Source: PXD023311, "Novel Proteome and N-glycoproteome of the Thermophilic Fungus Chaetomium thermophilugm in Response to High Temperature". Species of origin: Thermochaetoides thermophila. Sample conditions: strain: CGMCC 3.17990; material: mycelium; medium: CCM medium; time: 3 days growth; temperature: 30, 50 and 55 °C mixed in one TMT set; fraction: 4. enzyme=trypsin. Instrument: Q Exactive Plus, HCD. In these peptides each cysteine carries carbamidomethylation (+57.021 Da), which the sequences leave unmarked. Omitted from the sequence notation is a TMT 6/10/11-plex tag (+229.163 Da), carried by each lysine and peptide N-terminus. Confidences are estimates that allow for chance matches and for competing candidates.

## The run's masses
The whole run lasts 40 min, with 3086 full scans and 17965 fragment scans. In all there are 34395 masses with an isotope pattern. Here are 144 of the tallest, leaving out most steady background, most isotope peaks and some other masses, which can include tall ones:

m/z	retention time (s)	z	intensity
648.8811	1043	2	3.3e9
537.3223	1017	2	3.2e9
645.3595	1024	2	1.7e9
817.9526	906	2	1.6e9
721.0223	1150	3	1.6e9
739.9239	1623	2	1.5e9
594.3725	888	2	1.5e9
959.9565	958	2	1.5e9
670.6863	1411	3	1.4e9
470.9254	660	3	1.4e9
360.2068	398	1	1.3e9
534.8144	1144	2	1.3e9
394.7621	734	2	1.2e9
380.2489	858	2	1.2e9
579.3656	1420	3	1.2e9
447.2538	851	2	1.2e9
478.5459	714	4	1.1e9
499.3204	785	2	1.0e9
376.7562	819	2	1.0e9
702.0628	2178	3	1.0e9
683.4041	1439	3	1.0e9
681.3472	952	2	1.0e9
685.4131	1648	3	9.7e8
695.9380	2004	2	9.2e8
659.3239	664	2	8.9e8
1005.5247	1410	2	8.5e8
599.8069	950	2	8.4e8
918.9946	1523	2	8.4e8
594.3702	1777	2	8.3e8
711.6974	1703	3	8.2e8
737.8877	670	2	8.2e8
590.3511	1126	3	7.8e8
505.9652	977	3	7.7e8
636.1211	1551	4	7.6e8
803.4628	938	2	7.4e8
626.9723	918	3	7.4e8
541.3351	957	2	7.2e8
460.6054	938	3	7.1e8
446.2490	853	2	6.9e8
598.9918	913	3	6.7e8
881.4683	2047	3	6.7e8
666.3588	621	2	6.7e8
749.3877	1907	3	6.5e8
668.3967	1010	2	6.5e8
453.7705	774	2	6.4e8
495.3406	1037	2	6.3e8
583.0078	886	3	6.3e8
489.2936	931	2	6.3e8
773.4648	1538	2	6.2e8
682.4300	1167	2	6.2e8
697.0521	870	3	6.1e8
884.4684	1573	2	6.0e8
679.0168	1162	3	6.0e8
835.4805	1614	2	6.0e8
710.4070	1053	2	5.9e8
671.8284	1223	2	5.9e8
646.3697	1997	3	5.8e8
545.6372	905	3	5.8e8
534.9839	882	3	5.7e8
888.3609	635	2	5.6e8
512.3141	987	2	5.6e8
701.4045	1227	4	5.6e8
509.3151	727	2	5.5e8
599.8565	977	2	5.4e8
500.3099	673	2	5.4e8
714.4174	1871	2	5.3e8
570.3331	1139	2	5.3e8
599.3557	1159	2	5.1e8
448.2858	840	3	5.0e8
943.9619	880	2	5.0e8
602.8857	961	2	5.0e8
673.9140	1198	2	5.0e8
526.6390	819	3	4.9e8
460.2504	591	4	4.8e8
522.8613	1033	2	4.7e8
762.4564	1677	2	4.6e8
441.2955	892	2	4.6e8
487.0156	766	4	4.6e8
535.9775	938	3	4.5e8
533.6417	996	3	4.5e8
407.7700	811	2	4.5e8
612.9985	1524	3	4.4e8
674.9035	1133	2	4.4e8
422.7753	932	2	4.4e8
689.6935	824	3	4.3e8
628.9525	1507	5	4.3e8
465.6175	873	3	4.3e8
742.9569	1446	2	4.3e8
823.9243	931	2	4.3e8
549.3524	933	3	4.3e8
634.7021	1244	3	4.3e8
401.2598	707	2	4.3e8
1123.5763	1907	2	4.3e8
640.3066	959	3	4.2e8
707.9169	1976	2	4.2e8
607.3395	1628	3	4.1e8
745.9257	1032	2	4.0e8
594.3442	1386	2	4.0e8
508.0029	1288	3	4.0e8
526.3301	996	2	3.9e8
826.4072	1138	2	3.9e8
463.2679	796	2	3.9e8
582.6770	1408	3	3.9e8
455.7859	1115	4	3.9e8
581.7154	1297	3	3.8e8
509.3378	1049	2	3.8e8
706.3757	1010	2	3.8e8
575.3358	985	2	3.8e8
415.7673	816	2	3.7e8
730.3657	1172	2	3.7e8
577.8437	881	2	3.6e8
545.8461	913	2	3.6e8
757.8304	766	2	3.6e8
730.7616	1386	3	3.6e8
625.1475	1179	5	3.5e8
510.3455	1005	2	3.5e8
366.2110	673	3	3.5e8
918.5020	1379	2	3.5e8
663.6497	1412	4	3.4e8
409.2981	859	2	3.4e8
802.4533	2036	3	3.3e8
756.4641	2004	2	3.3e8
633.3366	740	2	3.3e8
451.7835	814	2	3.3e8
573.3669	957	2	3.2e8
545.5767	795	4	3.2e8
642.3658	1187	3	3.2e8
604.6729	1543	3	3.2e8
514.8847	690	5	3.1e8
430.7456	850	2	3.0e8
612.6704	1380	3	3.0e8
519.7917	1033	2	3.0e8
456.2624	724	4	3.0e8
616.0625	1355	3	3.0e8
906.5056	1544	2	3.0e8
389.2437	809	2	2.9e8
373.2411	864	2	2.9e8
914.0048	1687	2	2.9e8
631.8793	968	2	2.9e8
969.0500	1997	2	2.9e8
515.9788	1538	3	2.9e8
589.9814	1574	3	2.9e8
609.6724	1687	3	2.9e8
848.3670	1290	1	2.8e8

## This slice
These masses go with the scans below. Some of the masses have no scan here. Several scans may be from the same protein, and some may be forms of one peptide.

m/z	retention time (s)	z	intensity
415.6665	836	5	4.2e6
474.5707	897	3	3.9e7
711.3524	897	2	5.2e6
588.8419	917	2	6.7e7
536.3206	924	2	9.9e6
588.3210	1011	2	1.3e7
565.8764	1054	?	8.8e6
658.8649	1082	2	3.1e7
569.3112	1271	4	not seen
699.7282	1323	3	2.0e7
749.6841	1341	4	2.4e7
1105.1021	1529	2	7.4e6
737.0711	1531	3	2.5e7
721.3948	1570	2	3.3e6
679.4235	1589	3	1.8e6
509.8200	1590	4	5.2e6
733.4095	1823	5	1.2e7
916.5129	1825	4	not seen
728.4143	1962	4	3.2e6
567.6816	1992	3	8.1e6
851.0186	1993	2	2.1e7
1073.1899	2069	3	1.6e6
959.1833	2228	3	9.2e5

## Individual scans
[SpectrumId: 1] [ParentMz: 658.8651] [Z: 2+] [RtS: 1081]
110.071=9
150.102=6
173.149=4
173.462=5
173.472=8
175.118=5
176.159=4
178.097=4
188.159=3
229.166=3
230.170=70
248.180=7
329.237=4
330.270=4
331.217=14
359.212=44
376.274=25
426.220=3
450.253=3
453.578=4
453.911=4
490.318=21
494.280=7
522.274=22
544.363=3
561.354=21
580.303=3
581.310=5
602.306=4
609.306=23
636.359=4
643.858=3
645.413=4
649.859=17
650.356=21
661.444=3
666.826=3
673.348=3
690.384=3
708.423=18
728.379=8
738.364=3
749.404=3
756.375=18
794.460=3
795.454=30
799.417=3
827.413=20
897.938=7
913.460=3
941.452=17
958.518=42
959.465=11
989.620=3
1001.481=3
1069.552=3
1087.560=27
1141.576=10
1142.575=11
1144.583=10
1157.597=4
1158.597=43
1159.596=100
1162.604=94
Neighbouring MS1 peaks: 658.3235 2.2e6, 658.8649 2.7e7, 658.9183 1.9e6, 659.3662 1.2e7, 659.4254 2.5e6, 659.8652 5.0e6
Top hit: EYSFANK
Estimated confidence: 0.99
Source protein: EDC4-like protein pdc1 beta-propeller domain-containing protein (CTHT_0007720, G0RYS4, Chaetomium thermophilum)
Peak identities:
ion	m/z
whole tag	230.170
a(1)	331.217
b(1)	359.212
y(1)	376.274
y(2)	490.318
a(2)	494.280
b(2)	522.274
y(3)	561.354
a(3)	581.310
b(3)	609.306
prec-H2O++	649.859
prec-NH3++	650.356
y(4)	708.423
a(4)	728.379
b(4)-H2O	738.364
b(4)	756.375
y(5)	795.454
a(5)	799.417
b(5)	827.413
a(6)	913.460
b(6)	941.452
y(6)	958.518

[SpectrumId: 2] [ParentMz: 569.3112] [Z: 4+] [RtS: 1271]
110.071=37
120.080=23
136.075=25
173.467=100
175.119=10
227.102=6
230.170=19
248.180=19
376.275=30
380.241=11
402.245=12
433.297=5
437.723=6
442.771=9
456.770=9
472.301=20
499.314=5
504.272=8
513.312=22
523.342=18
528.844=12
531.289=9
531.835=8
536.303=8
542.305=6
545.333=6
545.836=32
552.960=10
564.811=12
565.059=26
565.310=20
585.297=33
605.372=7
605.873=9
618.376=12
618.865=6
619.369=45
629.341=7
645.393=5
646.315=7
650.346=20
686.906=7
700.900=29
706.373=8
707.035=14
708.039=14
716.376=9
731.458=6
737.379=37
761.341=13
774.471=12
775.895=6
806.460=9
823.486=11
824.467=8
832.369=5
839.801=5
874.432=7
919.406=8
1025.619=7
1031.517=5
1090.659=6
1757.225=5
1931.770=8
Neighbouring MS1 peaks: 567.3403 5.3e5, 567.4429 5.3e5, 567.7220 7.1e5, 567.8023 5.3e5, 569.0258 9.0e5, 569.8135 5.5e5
Top hit: KGDLAFFYHSNCK
Estimated confidence: 0.99
Source protein: Thymocyte nuclear protein 1 (CTHT_0020080, G0S386, Chaetomium thermophilum)
Peak identities:
ion	m/z
imm. H	110.071
imm. F	120.080
imm. Y	136.075
whole tag	230.170
y(1)	376.275
b(3)++	380.241
y(5)++	437.723
b(5)++	472.301
y(2)	536.303
b(10)+++	542.305
b(6)++	545.836
prec-H2O++++	564.811
prec-NH3++++	565.059
prec-NH3++++ M+1	565.310
b(7)++	619.369
y(3)	650.346
b(8)++	700.900
y(4)	737.379
y(5)	874.432
b(6)	1090.659

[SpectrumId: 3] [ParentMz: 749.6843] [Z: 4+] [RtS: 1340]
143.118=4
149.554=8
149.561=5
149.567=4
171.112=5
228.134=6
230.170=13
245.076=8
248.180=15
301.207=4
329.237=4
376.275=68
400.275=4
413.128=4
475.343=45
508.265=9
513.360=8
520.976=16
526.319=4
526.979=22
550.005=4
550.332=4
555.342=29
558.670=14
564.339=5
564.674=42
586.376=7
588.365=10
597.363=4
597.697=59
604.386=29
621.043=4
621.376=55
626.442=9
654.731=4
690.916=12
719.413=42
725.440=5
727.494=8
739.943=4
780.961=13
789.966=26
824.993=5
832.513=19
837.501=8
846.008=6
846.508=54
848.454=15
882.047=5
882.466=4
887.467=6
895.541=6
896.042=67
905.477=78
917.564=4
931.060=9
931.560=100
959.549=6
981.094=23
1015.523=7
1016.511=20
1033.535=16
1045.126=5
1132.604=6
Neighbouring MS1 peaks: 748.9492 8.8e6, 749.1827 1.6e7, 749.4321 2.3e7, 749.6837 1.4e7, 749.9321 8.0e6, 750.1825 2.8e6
Top hit: AVPLDHPDSNYGLLKAELLDK
Estimated confidence: 0.45
Source protein: 6-phosphogluconolactonase (CTHT_0025400, G0S5Y8, Chaetomium thermophilum), if the peptide is right
Peak identities:
ion	m/z
whole tag	230.170
b(1)	301.207
y(1)	376.275
b(2)	400.275
y(3)-H2O	586.376
y(3)	604.386
b(5)	725.440
y(5)	846.508
a(7)	931.560
b(7)	959.549

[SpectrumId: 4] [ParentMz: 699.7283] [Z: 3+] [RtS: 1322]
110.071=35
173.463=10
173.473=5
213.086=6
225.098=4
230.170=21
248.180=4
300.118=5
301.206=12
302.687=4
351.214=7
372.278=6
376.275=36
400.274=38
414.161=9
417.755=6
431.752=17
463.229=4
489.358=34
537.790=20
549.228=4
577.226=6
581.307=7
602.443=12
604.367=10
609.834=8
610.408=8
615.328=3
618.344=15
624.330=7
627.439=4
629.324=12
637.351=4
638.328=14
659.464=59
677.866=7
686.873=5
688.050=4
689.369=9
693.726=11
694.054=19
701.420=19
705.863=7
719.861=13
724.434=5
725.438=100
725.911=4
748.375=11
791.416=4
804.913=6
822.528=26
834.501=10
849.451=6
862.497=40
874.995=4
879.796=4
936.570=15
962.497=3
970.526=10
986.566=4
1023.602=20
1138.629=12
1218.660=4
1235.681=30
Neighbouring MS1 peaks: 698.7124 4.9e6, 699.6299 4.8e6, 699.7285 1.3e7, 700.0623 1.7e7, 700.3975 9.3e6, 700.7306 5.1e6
Top hit: AVPLDHPDSNYGLLK
Estimated confidence: 0.99
Source protein: 6-phosphogluconolactonase (CTHT_0025400, G0S5Y8, Chaetomium thermophilum)
Peak identities:
ion	m/z
imm. H	110.071
PD internal	213.086
whole tag	230.170
PDS internal	300.118
b(1)	301.206
a(2)	372.278
y(1)	376.275
b(2)	400.274
PDSN internal	414.161
b(6)++	431.752
PLDH internal	463.229
y(2)	489.358
b(8)++	537.790
PDSNY internal	577.226
b(9)++	581.307
y(3)	602.443
y(9)-NH3++	609.834
b(4)	610.408
y(9)++	618.344
b(10)-H2O++	629.324
b(10)++	638.328
y(4)	659.464
y(10)-H2O++	677.866
y(10)++	686.873
prec-H2O+++	693.726
prec-NH3+++	694.054
b(11)++	719.861
b(5)	725.438
b(12)++	748.375
b(13)++	804.913
y(5)	822.528
a(6)	834.501
y(13)++	849.451
b(6)	862.497
y(6)	936.570
y(7)	1023.602
y(8)	1138.629
y(9)-NH3	1218.660
y(9)	1235.681

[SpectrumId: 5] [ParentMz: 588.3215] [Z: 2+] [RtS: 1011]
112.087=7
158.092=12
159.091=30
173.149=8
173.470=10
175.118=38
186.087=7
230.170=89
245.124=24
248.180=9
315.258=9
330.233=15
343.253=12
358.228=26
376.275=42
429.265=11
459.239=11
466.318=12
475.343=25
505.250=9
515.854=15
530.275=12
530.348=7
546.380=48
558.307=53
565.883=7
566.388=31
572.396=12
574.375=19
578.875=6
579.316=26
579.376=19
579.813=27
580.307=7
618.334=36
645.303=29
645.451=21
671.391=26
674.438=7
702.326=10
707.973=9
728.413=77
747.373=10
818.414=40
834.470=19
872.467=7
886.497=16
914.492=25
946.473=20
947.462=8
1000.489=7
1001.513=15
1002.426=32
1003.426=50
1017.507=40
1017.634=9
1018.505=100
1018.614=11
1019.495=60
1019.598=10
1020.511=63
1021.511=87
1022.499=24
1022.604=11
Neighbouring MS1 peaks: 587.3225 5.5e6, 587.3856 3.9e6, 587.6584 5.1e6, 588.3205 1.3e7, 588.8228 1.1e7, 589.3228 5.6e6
Top hit: QAELGWSR
Estimated confidence: 0.99
Source protein: EDC4-like protein pdc1 beta-propeller domain-containing protein (CTHT_0007720, G0RYS4, Chaetomium thermophilum)
Peak identities:
ion	m/z
imm. R-NH3	112.087
y(1)-NH3	158.092
imm. W	159.091
y(1)	175.118
whole tag	230.170
y(2)-NH3	245.124
a(1)	330.233
b(1)	358.228
b(2)	429.265
y(4)	505.250
b(3)	558.307
prec-H2O++	579.316
prec-NH3++	579.813
y(5)	618.334
b(4)	671.391
b(5)	728.413
y(6)	747.373
y(7)	818.414
a(6)	886.497
b(6)	914.492
b(7)	1001.513

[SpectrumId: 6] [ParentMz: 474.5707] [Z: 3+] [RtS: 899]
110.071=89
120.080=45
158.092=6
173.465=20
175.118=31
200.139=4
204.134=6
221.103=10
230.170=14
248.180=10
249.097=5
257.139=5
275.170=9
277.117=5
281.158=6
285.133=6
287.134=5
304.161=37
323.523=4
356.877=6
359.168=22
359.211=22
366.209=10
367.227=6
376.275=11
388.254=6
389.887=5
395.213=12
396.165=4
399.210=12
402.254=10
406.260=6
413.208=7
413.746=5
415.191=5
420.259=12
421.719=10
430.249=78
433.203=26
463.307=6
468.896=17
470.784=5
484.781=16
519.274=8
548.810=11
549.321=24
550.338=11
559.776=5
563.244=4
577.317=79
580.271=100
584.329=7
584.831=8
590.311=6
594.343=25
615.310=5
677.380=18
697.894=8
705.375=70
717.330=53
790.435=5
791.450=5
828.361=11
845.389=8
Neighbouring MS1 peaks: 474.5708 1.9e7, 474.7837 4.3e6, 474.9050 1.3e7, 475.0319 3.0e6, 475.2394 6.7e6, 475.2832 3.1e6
Top hit: EAFQHFEER
Estimated confidence: 0.99
Source protein: EDC4-like protein pdc1 beta-propeller domain-containing protein (CTHT_0007720, G0RYS4, Chaetomium thermophilum)
Peak identities:
ion	m/z
imm. H	110.071
imm. F	120.080
y(1)-NH3	158.092
y(1)	175.118
whole tag	230.170
HF-CO internal	257.139
FE internal	277.117
HF internal	285.133
y(2)-NH3	287.134
y(2)	304.161
y(5)++	359.168
b(1)	359.211
a(2)	402.254
b(5)-NH3++	413.208
y(3)-H2O	415.191
b(5)++	421.719
b(2)	430.249
y(3)	433.203
prec-NH3+++	468.896
a(3)	549.321
b(7)++	559.776
y(4)-NH3	563.244
b(3)	577.317
y(4)	580.271
a(4)	677.380
b(4)	705.375
y(5)	717.330
y(6)-NH3	828.361
y(6)	845.389

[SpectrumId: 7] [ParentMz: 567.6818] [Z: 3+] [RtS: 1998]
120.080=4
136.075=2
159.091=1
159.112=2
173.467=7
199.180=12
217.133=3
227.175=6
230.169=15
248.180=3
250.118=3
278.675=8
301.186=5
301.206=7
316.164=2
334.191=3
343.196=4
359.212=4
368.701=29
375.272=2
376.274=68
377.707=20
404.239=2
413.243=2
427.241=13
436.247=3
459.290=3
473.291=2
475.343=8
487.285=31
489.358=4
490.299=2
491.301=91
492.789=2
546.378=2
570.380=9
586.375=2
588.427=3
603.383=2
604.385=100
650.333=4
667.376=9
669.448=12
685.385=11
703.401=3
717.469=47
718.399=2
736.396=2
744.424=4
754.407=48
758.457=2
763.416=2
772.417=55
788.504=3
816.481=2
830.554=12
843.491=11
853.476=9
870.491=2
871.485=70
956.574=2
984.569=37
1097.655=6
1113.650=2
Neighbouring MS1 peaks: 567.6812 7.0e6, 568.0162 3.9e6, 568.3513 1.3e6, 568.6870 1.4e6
Top hit: AWPTSVLLLDK
Estimated confidence: 0.99
Source protein: EDC4-like protein pdc1 beta-propeller domain-containing protein (CTHT_0007720, G0RYS4, Chaetomium thermophilum)
Peak identities:
ion	m/z
imm. W	159.091
LL-CO internal	199.180
LL internal	227.175
whole tag	230.169
b(1)	301.206
y(1)	376.274
a(2)	459.290
y(2)-H2O	473.291
b(2)	487.285
y(2)	491.301
y(3)-H2O	586.375
y(3)	604.385
b(4)-H2O	667.376
b(4)	685.385
y(4)	717.469
a(5)	744.424
b(5)-H2O	754.407
b(5)	772.417
y(5)	830.554
a(6)	843.491
b(6)-H2O	853.476
b(6)	871.485
a(7)	956.574
b(7)	984.569
b(8)	1097.655

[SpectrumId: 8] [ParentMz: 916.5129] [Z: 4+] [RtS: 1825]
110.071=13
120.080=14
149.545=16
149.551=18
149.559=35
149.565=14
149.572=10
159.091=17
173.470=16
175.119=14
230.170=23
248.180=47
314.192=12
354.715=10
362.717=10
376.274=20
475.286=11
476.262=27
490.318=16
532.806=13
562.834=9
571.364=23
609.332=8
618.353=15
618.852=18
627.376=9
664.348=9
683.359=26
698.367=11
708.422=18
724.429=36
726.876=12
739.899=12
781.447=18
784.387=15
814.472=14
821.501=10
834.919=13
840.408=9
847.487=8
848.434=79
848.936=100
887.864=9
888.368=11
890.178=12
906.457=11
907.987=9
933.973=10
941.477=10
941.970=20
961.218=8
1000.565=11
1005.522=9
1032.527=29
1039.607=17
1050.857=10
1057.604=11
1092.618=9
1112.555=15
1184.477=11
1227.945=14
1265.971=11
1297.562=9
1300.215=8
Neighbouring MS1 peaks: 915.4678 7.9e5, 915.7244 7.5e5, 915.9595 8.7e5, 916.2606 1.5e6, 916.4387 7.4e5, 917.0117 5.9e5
Top hit: QNHTLQLWDLALGKPVQEFNFPHNK with an M+1 precursor
Estimated confidence: 0.90
Source protein: EDC4-like protein pdc1 beta-propeller domain-containing protein (CTHT_0007720, G0RYS4, Chaetomium thermophilum)
Peak identities:
ion	m/z
imm. H	110.071
imm. F	120.080
imm. W	159.091
whole tag	230.170
y(3)++	314.192
y(4)++	362.717
y(1)	376.274
b(6)++	476.262
y(2)	490.318
b(7)++	532.806
b(3)	609.332
y(3)	627.376
b(9)++	683.359
y(4)	724.429
b(10)++	739.899
y(13)++	1000.565
y(15)++	1092.618

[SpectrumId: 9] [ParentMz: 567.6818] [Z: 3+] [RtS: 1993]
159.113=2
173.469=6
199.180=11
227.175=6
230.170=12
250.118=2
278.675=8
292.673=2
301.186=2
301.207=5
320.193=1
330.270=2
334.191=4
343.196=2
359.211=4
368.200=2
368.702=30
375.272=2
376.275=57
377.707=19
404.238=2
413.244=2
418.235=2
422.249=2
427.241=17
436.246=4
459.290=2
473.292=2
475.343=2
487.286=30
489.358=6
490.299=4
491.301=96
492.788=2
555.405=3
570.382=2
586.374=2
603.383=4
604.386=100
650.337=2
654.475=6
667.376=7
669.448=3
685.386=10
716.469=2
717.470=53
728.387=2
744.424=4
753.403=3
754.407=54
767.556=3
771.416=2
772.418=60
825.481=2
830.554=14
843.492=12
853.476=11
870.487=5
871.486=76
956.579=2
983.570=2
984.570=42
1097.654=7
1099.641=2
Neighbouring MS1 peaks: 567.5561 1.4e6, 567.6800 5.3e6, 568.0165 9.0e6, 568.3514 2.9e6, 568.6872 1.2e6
Same precursor as scan 7 and at about the same time. Recurring here: that scan's b(6), b(7), b(8), y(1), y(2), y(3), y(4) and y(5).
Top hit: AWPTSVLLLDK
Estimated confidence: 0.99
Source protein: EDC4-like protein pdc1 beta-propeller domain-containing protein (CTHT_0007720, G0RYS4, Chaetomium thermophilum)
Peak identities:
ion	m/z
LL-CO internal	199.180
LL internal	227.175
whole tag	230.170
b(1)	301.207
y(1)	376.275
a(2)	459.290
y(2)-H2O	473.292
b(2)	487.286
y(2)	491.301
y(3)-H2O	586.374
y(3)	604.386
b(4)-H2O	667.376
b(4)	685.386
y(4)	717.470
a(5)	744.424
b(5)-H2O	754.407
b(5)	772.418
y(5)	830.554
a(6)	843.492
b(6)-H2O	853.476
b(6)	871.486
a(7)	956.579
b(7)	984.570
b(8)	1097.654

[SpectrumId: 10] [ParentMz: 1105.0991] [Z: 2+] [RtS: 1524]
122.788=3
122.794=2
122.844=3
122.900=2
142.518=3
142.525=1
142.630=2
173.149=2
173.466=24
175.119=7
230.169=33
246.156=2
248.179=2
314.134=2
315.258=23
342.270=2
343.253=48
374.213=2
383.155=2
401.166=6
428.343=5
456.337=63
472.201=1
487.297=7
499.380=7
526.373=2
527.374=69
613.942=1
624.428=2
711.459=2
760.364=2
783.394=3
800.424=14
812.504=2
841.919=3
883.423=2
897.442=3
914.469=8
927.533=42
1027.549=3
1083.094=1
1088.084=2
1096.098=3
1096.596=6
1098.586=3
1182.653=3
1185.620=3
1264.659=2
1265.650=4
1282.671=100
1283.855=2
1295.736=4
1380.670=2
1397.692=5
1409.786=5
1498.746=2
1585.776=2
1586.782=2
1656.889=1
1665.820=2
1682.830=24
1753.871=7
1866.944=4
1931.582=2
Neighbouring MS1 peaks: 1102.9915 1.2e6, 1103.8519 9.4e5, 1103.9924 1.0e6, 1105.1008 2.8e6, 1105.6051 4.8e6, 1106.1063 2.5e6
Top hit: ILAPSTDPSALNPSELQAR
Estimated confidence: 0.99
Source protein: Putative heat shock protein (CTHT_0008010, G0RZX9, Chaetomium thermophilum)
Peak identities:
ion	m/z
y(1)	175.119
whole tag	230.169
y(2)	246.156
TDP internal	314.134
a(1)	315.258
b(1)	343.253
y(3)	374.213
PSTD internal	401.166
a(2)	428.343
b(2)	456.337
y(4)	487.297
a(3)	499.380
b(3)	527.374
b(4)	624.428
b(5)	711.459
y(7)-NH3	783.394
y(7)	800.424
b(6)	812.504
y(16)++	841.919
y(8)-NH3	897.442
y(8)	914.469
b(7)	927.533
y(9)	1027.549
prec-H2O++	1096.098
prec-NH3++	1096.596
y(10)	1098.586
b(10)	1182.653
y(11)	1185.620
y(12)-H2O	1264.659
y(12)-NH3	1265.650
y(12)	1282.671
b(11)	1295.736
y(13)-NH3	1380.670
y(13)	1397.692
b(12)	1409.786
y(14)	1498.746
y(15)	1585.776
y(15) M+1	1586.782
y(16)	1682.830
y(17)	1753.871
y(18)	1866.944

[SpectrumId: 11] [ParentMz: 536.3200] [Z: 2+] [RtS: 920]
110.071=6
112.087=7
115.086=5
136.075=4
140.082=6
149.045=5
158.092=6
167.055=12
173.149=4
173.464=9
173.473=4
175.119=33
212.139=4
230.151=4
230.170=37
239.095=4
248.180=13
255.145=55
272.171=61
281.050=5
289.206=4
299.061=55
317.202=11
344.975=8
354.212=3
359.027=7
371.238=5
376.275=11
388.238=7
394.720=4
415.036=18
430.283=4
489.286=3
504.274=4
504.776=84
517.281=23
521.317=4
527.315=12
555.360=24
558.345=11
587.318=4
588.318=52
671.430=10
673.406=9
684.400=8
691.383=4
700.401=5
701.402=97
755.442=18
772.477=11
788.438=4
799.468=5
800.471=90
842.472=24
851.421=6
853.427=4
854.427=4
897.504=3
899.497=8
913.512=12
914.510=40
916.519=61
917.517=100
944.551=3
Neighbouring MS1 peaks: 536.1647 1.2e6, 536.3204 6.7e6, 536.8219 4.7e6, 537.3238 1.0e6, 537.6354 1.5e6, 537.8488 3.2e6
Top hit: SAEALVPR
Estimated confidence: 0.99
Source protein: Putative mRNA decapping protein (CTHT_0038110, G0S8A3, Chaetomium thermophilum)
Peak identities:
ion	m/z
imm. R-NH3	112.087
y(1)-NH3	158.092
y(1)	175.119
whole tag	230.170
y(2)-NH3	255.145
y(2)	272.171
a(1)	289.206
b(1)	317.202
y(3)-NH3	354.212
y(3)	371.238
b(2)	388.238
a(3)	489.286
b(3)	517.281
prec-H2O++	527.315
y(5)	555.360
b(4)	588.318
a(5)	673.406
y(6)	684.400
b(5)	701.402
y(7)	755.442
a(6)	772.477
b(6)	800.471

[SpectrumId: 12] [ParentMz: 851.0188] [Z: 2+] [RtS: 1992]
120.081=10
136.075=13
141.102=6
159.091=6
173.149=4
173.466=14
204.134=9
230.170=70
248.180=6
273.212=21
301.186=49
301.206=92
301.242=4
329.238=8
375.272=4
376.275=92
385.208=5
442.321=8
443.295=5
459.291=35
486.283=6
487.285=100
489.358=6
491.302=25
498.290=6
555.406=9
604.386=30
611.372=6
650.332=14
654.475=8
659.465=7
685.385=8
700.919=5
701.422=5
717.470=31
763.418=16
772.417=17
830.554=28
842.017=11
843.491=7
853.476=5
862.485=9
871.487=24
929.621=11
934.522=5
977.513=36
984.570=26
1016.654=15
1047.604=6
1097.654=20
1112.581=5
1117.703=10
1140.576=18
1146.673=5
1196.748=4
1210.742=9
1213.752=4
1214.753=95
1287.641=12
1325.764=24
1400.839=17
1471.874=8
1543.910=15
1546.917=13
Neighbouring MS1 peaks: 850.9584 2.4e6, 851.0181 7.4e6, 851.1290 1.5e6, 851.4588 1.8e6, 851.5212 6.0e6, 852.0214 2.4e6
The same neutral mass as scan 7, in a different charge state and at about the same time. Recurring here: that scan's b(6), b(7), b(8), y(1), y(2), y(3), y(4) and y(5).
Top hit: AWPTSVLLLDK
Estimated confidence: 0.99
Source protein: EDC4-like protein pdc1 beta-propeller domain-containing protein (CTHT_0007720, G0RYS4, Chaetomium thermophilum)
Peak identities:
ion	m/z
imm. W	159.091
whole tag	230.170
a(1)	273.212
b(1)	301.206
y(1)	376.275
PTSV internal	385.208
a(2)	459.291
b(2)	487.285
y(2)	491.302
PTSVL internal	498.290
y(3)	604.386
PTSVLL internal	611.372
b(4)	685.385
y(10)++	700.919
y(10)++ M+1	701.422
y(4)	717.470
b(5)	772.417
y(5)	830.554
prec-H2O++	842.017
a(6)	843.491
b(6)-H2O	853.476
b(6)	871.487
y(6)	929.621
b(7)	984.570
y(7)	1016.654
b(8)	1097.654
y(8)	1117.703
y(9)-H2O	1196.748
b(9)	1210.742
y(9)	1214.753
b(10)	1325.764
y(10)	1400.839

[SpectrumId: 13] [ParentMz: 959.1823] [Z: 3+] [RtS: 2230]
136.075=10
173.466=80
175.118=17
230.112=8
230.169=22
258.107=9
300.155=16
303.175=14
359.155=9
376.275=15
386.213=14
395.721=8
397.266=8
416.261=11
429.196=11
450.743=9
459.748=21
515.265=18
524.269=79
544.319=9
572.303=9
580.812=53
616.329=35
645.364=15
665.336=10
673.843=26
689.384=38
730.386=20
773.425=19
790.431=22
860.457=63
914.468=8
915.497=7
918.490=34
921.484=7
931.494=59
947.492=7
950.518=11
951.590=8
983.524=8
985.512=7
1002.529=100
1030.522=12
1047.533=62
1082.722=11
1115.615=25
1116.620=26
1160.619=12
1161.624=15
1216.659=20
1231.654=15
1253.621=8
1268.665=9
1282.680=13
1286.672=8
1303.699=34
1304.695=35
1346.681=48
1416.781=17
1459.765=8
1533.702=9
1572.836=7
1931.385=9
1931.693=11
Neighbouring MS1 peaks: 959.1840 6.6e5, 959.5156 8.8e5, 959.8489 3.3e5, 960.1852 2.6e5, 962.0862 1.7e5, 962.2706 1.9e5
Top hit: LM[Oxidation]AQTQELADIISTLAASQTQLQR
Estimated confidence: 0.99
Source protein: EDC4-like protein pdc1 beta-propeller domain-containing protein (CTHT_0007720, G0RYS4, Chaetomium thermophilum)
Peak identities:
ion	m/z
y(1)	175.118
QT internal	230.112
whole tag	230.169
QE internal	258.107
LAD internal	300.155
y(2)	303.175
TQE internal	359.155
y(3)	416.261
ELAD internal	429.196
y(4)	544.319
y(5)	645.364
b(4)	689.384
y(6)	773.425
b(5)	790.431
y(7)	860.457
y(8)-NH3	914.468
b(6)	918.490
y(8)	931.494
y(9)-NH3	985.512
y(9)	1002.529
b(7)	1047.533
y(10)	1115.615
y(10) M+1	1116.620
b(8)	1160.619
b(8) M+1	1161.624
y(11)	1216.659
b(9)	1231.654
b(10)-CH4SO	1282.680
y(12)-NH3	1286.672
y(12)	1303.699
y(12) M+1	1304.695
b(10)	1346.681
y(13)	1416.781
b(11)	1459.765
b(12)	1572.836

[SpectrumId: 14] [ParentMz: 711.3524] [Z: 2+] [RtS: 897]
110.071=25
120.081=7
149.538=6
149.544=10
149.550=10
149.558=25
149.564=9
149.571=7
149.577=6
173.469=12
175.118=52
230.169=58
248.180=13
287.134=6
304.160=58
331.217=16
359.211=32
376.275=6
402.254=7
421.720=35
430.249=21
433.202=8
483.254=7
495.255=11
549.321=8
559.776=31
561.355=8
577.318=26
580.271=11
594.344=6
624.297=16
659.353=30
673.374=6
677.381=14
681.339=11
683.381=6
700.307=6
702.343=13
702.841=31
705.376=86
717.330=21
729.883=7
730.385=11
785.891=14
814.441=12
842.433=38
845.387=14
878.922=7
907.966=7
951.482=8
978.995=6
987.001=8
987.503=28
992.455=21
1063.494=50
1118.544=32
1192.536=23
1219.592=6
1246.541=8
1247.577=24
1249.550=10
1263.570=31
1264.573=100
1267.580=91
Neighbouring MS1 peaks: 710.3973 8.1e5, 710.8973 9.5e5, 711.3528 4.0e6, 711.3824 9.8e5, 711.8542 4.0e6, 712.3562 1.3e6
The same neutral mass as scan 6, in a different charge state and at about the same time. Shared peaks include scan 6's b(5)++, b(7)++, y(1), y(2), y(3), y(4), y(5) and y(6).
Top hit: EAFQHFEER
Estimated confidence: 0.99
Source protein: EDC4-like protein pdc1 beta-propeller domain-containing protein (CTHT_0007720, G0RYS4, Chaetomium thermophilum)
Peak identities:
ion	m/z
imm. H	110.071
imm. F	120.081
y(1)	175.118
whole tag	230.169
y(2)-NH3	287.134
y(2)	304.160
a(1)	331.217
b(1)	359.211
a(2)	402.254
b(5)++	421.720
b(2)	430.249
y(3)	433.202
b(6)++	495.255
a(3)	549.321
b(7)++	559.776
b(3)	577.318
y(4)	580.271
b(8)++	624.297
a(4)	677.381
y(5)-NH3	700.307
prec-H2O++	702.343
prec-NH3++	702.841
b(4)	705.376
y(5)	717.330
a(5)	814.441
b(5)	842.433
y(6)	845.387
y(7)	992.455
y(8)	1063.494
b(7)	1118.544
a(8)	1219.592
b(8)	1247.577

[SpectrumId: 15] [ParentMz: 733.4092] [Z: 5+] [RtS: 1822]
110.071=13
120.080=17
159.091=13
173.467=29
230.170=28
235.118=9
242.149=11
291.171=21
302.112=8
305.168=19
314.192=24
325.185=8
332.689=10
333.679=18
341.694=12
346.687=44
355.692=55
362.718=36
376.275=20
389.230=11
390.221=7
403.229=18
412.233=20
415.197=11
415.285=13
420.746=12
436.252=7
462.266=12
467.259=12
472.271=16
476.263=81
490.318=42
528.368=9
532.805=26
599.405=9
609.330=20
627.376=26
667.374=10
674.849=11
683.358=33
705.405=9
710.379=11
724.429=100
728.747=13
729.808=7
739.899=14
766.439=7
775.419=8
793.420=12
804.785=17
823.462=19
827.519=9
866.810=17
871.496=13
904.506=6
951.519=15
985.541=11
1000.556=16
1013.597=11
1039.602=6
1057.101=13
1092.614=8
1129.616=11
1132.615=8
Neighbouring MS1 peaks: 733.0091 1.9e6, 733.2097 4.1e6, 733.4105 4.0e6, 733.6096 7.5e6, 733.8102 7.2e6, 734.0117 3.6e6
Top hit: QNHTLQLWDLALGKPVQEFNFPHNK with an M+1 precursor
Estimated confidence: 0.99
Source protein: EDC4-like protein pdc1 beta-propeller domain-containing protein (CTHT_0007720, G0RYS4, Chaetomium thermophilum)
Peak identities:
ion	m/z
imm. H	110.071
imm. F	120.080
imm. W	159.091
whole tag	230.170
PH internal	235.118
y(4)+++	242.149
y(5)+++	291.171
WD internal	302.112
b(3)++	305.168
y(3)++	314.192
PVQ internal	325.185
b(4)-H2O++	346.687
b(4)++	355.692
y(4)++	362.718
y(1)	376.275
b(5)-H2O++	403.229
b(5)++	412.233
LWD internal	415.197
GK internal	415.285
y(5)++	436.252
b(6)-H2O++	467.259
b(2)	472.271
b(6)++	476.263
y(2)	490.318
LGK internal	528.368
b(7)++	532.805
ALGK internal	599.405
b(3)	609.330
y(3)	627.376
y(13)+++	667.374
b(9)-NH3++	674.849
b(9)++	683.358
b(4)	710.379
y(4)	724.429
y(15)+++	728.747
prec-NH3^5	729.808
b(10)++	739.899
y(16)+++	766.439
b(11)++	775.419
y(11)++	793.420
y(17)+++	804.785
b(5)	823.462
y(18)+++	866.810
y(5)	871.496
y(19)+++	904.506
b(6)	951.519
y(6)	985.541
y(13)++	1000.556
y(14)++	1057.101
y(15)++	1092.614
y(7)	1132.615

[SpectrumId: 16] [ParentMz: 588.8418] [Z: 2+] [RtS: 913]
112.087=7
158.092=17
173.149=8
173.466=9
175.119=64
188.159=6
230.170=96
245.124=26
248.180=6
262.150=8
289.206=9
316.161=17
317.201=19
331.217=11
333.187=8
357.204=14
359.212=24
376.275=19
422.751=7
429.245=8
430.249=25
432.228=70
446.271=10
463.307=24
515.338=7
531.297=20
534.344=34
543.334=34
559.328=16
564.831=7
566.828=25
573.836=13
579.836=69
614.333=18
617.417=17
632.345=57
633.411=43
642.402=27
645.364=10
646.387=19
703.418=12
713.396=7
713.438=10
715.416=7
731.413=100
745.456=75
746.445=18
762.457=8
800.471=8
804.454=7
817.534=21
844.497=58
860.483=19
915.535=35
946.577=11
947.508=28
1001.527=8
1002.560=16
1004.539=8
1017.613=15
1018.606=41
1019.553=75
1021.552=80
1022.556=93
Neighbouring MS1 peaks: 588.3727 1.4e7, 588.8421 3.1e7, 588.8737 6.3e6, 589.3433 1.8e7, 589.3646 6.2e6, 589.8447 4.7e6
Top hit: SDVTVLASR
Estimated confidence: 0.99
Source protein: Putative heat shock protein (CTHT_0008010, G0RZX9, Chaetomium thermophilum)
Peak identities:
ion	m/z
imm. R-NH3	112.087
y(1)-NH3	158.092
y(1)	175.119
whole tag	230.170
y(2)-NH3	245.124
y(2)	262.150
a(1)	289.206
y(3)-NH3	316.161
b(1)	317.201
y(3)	333.187
y(4)-NH3	429.245
b(2)	432.228
y(4)	446.271
b(3)	531.297
prec-H2O++	579.836
b(4)-H2O	614.333
b(4)	632.345
y(6)	646.387
a(5)	703.418
b(5)-H2O	713.396
b(5)	731.413
y(7)	745.456
b(6)	844.497
y(8)	860.483
b(7)	915.535
b(8)	1002.560

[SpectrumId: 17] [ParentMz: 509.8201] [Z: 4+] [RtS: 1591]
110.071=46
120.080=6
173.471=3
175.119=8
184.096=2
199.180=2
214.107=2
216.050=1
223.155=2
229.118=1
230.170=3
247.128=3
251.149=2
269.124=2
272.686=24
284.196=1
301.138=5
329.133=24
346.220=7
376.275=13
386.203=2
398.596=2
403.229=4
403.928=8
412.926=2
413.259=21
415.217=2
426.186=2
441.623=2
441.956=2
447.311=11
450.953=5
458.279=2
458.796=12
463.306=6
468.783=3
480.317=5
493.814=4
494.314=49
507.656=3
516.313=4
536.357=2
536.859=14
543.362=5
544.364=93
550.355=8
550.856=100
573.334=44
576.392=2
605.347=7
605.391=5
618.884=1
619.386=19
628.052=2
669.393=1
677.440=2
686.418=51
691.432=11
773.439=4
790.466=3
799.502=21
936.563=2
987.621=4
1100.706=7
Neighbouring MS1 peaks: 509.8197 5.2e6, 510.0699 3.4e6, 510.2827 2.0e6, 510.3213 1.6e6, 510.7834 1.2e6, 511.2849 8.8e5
Top hit: KTVEALHLLGIVER
Estimated confidence: 0.99
Source protein: Putative mRNA decapping protein (CTHT_0038110, G0S8A3, Chaetomium thermophilum)
Peak identities:
ion	m/z
imm. H	110.071
y(1)	175.119
LH-CO internal	223.155
VE internal	229.118
whole tag	230.170
LH internal	251.149
LLG internal	284.196
y(3)-NH3	386.203
y(3)	403.229
b(7)+++	413.259
b(8)+++	450.953
b(4)++	458.796
y(8)++	468.783
b(5)++	494.314
b(10)+++	507.656
y(4)	516.313
b(6)++	550.856
y(5)	573.334
b(7)++	619.386
y(6)-NH3	669.393
y(6)	686.418
y(7)	799.502
y(8)	936.563
b(5)	987.621
b(6)	1100.706

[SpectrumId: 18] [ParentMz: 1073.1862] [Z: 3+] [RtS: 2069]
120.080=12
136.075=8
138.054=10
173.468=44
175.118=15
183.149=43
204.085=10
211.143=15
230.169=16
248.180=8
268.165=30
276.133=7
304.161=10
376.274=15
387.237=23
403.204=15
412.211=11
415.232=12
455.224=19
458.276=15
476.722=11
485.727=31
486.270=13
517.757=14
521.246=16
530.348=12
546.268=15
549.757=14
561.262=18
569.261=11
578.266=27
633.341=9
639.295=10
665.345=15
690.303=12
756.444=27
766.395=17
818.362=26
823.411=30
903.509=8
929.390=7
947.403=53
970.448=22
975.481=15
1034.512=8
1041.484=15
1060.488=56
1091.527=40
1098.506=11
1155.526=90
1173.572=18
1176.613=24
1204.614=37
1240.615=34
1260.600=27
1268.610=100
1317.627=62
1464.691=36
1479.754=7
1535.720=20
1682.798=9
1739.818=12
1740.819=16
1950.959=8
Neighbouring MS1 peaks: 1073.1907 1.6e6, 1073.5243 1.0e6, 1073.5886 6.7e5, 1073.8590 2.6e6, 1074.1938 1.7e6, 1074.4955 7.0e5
Top hit: FSSNTGM[Oxidation]AGGIPIGFAFGSLIEQEQEER
Estimated confidence: 0.90
Source protein: Putative chromatin structure-remodeling complex protein (CTHT_0030980, G0S475, Chaetomium thermophilum)
Peak identities:
ion	m/z
imm. F	120.080
y(1)	175.118
IP-CO internal	183.149
IP internal	211.143
whole tag	230.169
GIP internal	268.165
GFA internal	276.133
y(2)	304.161
PIGF internal	415.232
PIGFA internal	486.270
y(4)	561.262
PIGFAF internal	633.341
b(4)	665.345
y(5)	690.303
b(5)	766.395
y(6)	818.362
b(6)	823.411
y(7)-H2O	929.390
y(7)	947.403
b(7)	970.448
y(17)++	975.481
b(9)-CH4SO	1034.512
b(8)	1041.484
y(8)	1060.488
b(10)-CH4SO	1091.527
b(9)	1098.506
b(10)	1155.526
y(9)	1173.572
b(11)-CH4SO	1204.614
a(11)	1240.615
y(10)	1260.600
b(11)	1268.610
y(11)	1317.627
y(12)	1464.691
y(13)	1535.720
y(14)	1682.798
y(15)	1739.818
y(15) M+1	1740.819

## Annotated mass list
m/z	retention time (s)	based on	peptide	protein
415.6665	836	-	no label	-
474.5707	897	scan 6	EAFQHFEER	EDC4-like protein pdc1 beta-propeller domain-containing protein (G0RYS4)
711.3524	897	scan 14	EAFQHFEER	EDC4-like protein pdc1 beta-propeller domain-containing protein (G0RYS4)
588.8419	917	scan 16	SDVTVLASR	Putative heat shock protein (G0RZX9)
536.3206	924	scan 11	SAEALVPR	Putative mRNA decapping protein (G0S8A3)
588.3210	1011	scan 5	QAELGWSR	EDC4-like protein pdc1 beta-propeller domain-containing protein (G0RYS4)
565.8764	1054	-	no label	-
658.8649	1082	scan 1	EYSFANK	EDC4-like protein pdc1 beta-propeller domain-containing protein (G0RYS4)
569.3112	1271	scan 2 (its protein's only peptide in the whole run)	KGDLAFFYHSNCK	Thymocyte nuclear protein 1 (G0S386) (rests on one peptide)
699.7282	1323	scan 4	AVPLDHPDSNYGLLK	6-phosphogluconolactonase (G0S5Y8)
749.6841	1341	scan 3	AVPLDHPDSNYGLLKAELLDK (only a guess)	6-phosphogluconolactonase (G0S5Y8), if the peptide is right
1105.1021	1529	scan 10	ILAPSTDPSALNPSELQAR	Putative heat shock protein (G0RZX9)
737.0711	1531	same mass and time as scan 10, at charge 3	ILAPSTDPSALNPSELQAR	Putative heat shock protein (G0RZX9)
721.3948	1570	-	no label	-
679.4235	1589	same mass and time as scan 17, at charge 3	KTVEALHLLGIVER	Putative mRNA decapping protein (G0S8A3)
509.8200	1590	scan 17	KTVEALHLLGIVER	Putative mRNA decapping protein (G0S8A3)
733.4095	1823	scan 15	QNHTLQLWDLALGKPVQEFNFPHNK with an M+1 precursor	EDC4-like protein pdc1 beta-propeller domain-containing protein (G0RYS4)
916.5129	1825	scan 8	QNHTLQLWDLALGKPVQEFNFPHNK with an M+1 precursor	EDC4-like protein pdc1 beta-propeller domain-containing protein (G0RYS4)
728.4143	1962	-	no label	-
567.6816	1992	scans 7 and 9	AWPTSVLLLDK	EDC4-like protein pdc1 beta-propeller domain-containing protein (G0RYS4)
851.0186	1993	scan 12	AWPTSVLLLDK	EDC4-like protein pdc1 beta-propeller domain-containing protein (G0RYS4)
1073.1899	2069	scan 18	FSSNTGM[Oxidation]AGGIPIGFAFGSLIEQEQEER	Putative chromatin structure-remodeling complex protein (G0S475)
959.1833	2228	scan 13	LM[Oxidation]AQTQELADIISTLAASQTQLQR	EDC4-like protein pdc1 beta-propeller domain-containing protein (G0RYS4)

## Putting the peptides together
- Scans 1, 5, 6, 7, 8, 9, 12, 13, 14 and 15: 6 peptides of EDC4-like protein pdc1 beta-propeller domain-containing protein (CTHT_0007720, G0RYS4, Chaetomium thermophilum). These scans cover residues 800-810, 829-853, 925-931, 972-979, 1350-1358 and 1369-1392 of its 1659 residues.
- Scans 10 and 16: 2 peptides of Putative heat shock protein (CTHT_0008010, G0RZX9, Chaetomium thermophilum). These scans cover residues 217-225 and 374-392 of its 578 residues.
- Scans 11 and 17: 2 peptides of Putative mRNA decapping protein (CTHT_0038110, G0S8A3, Chaetomium thermophilum). These scans cover residues 6-13 and 191-204 of its 346 residues.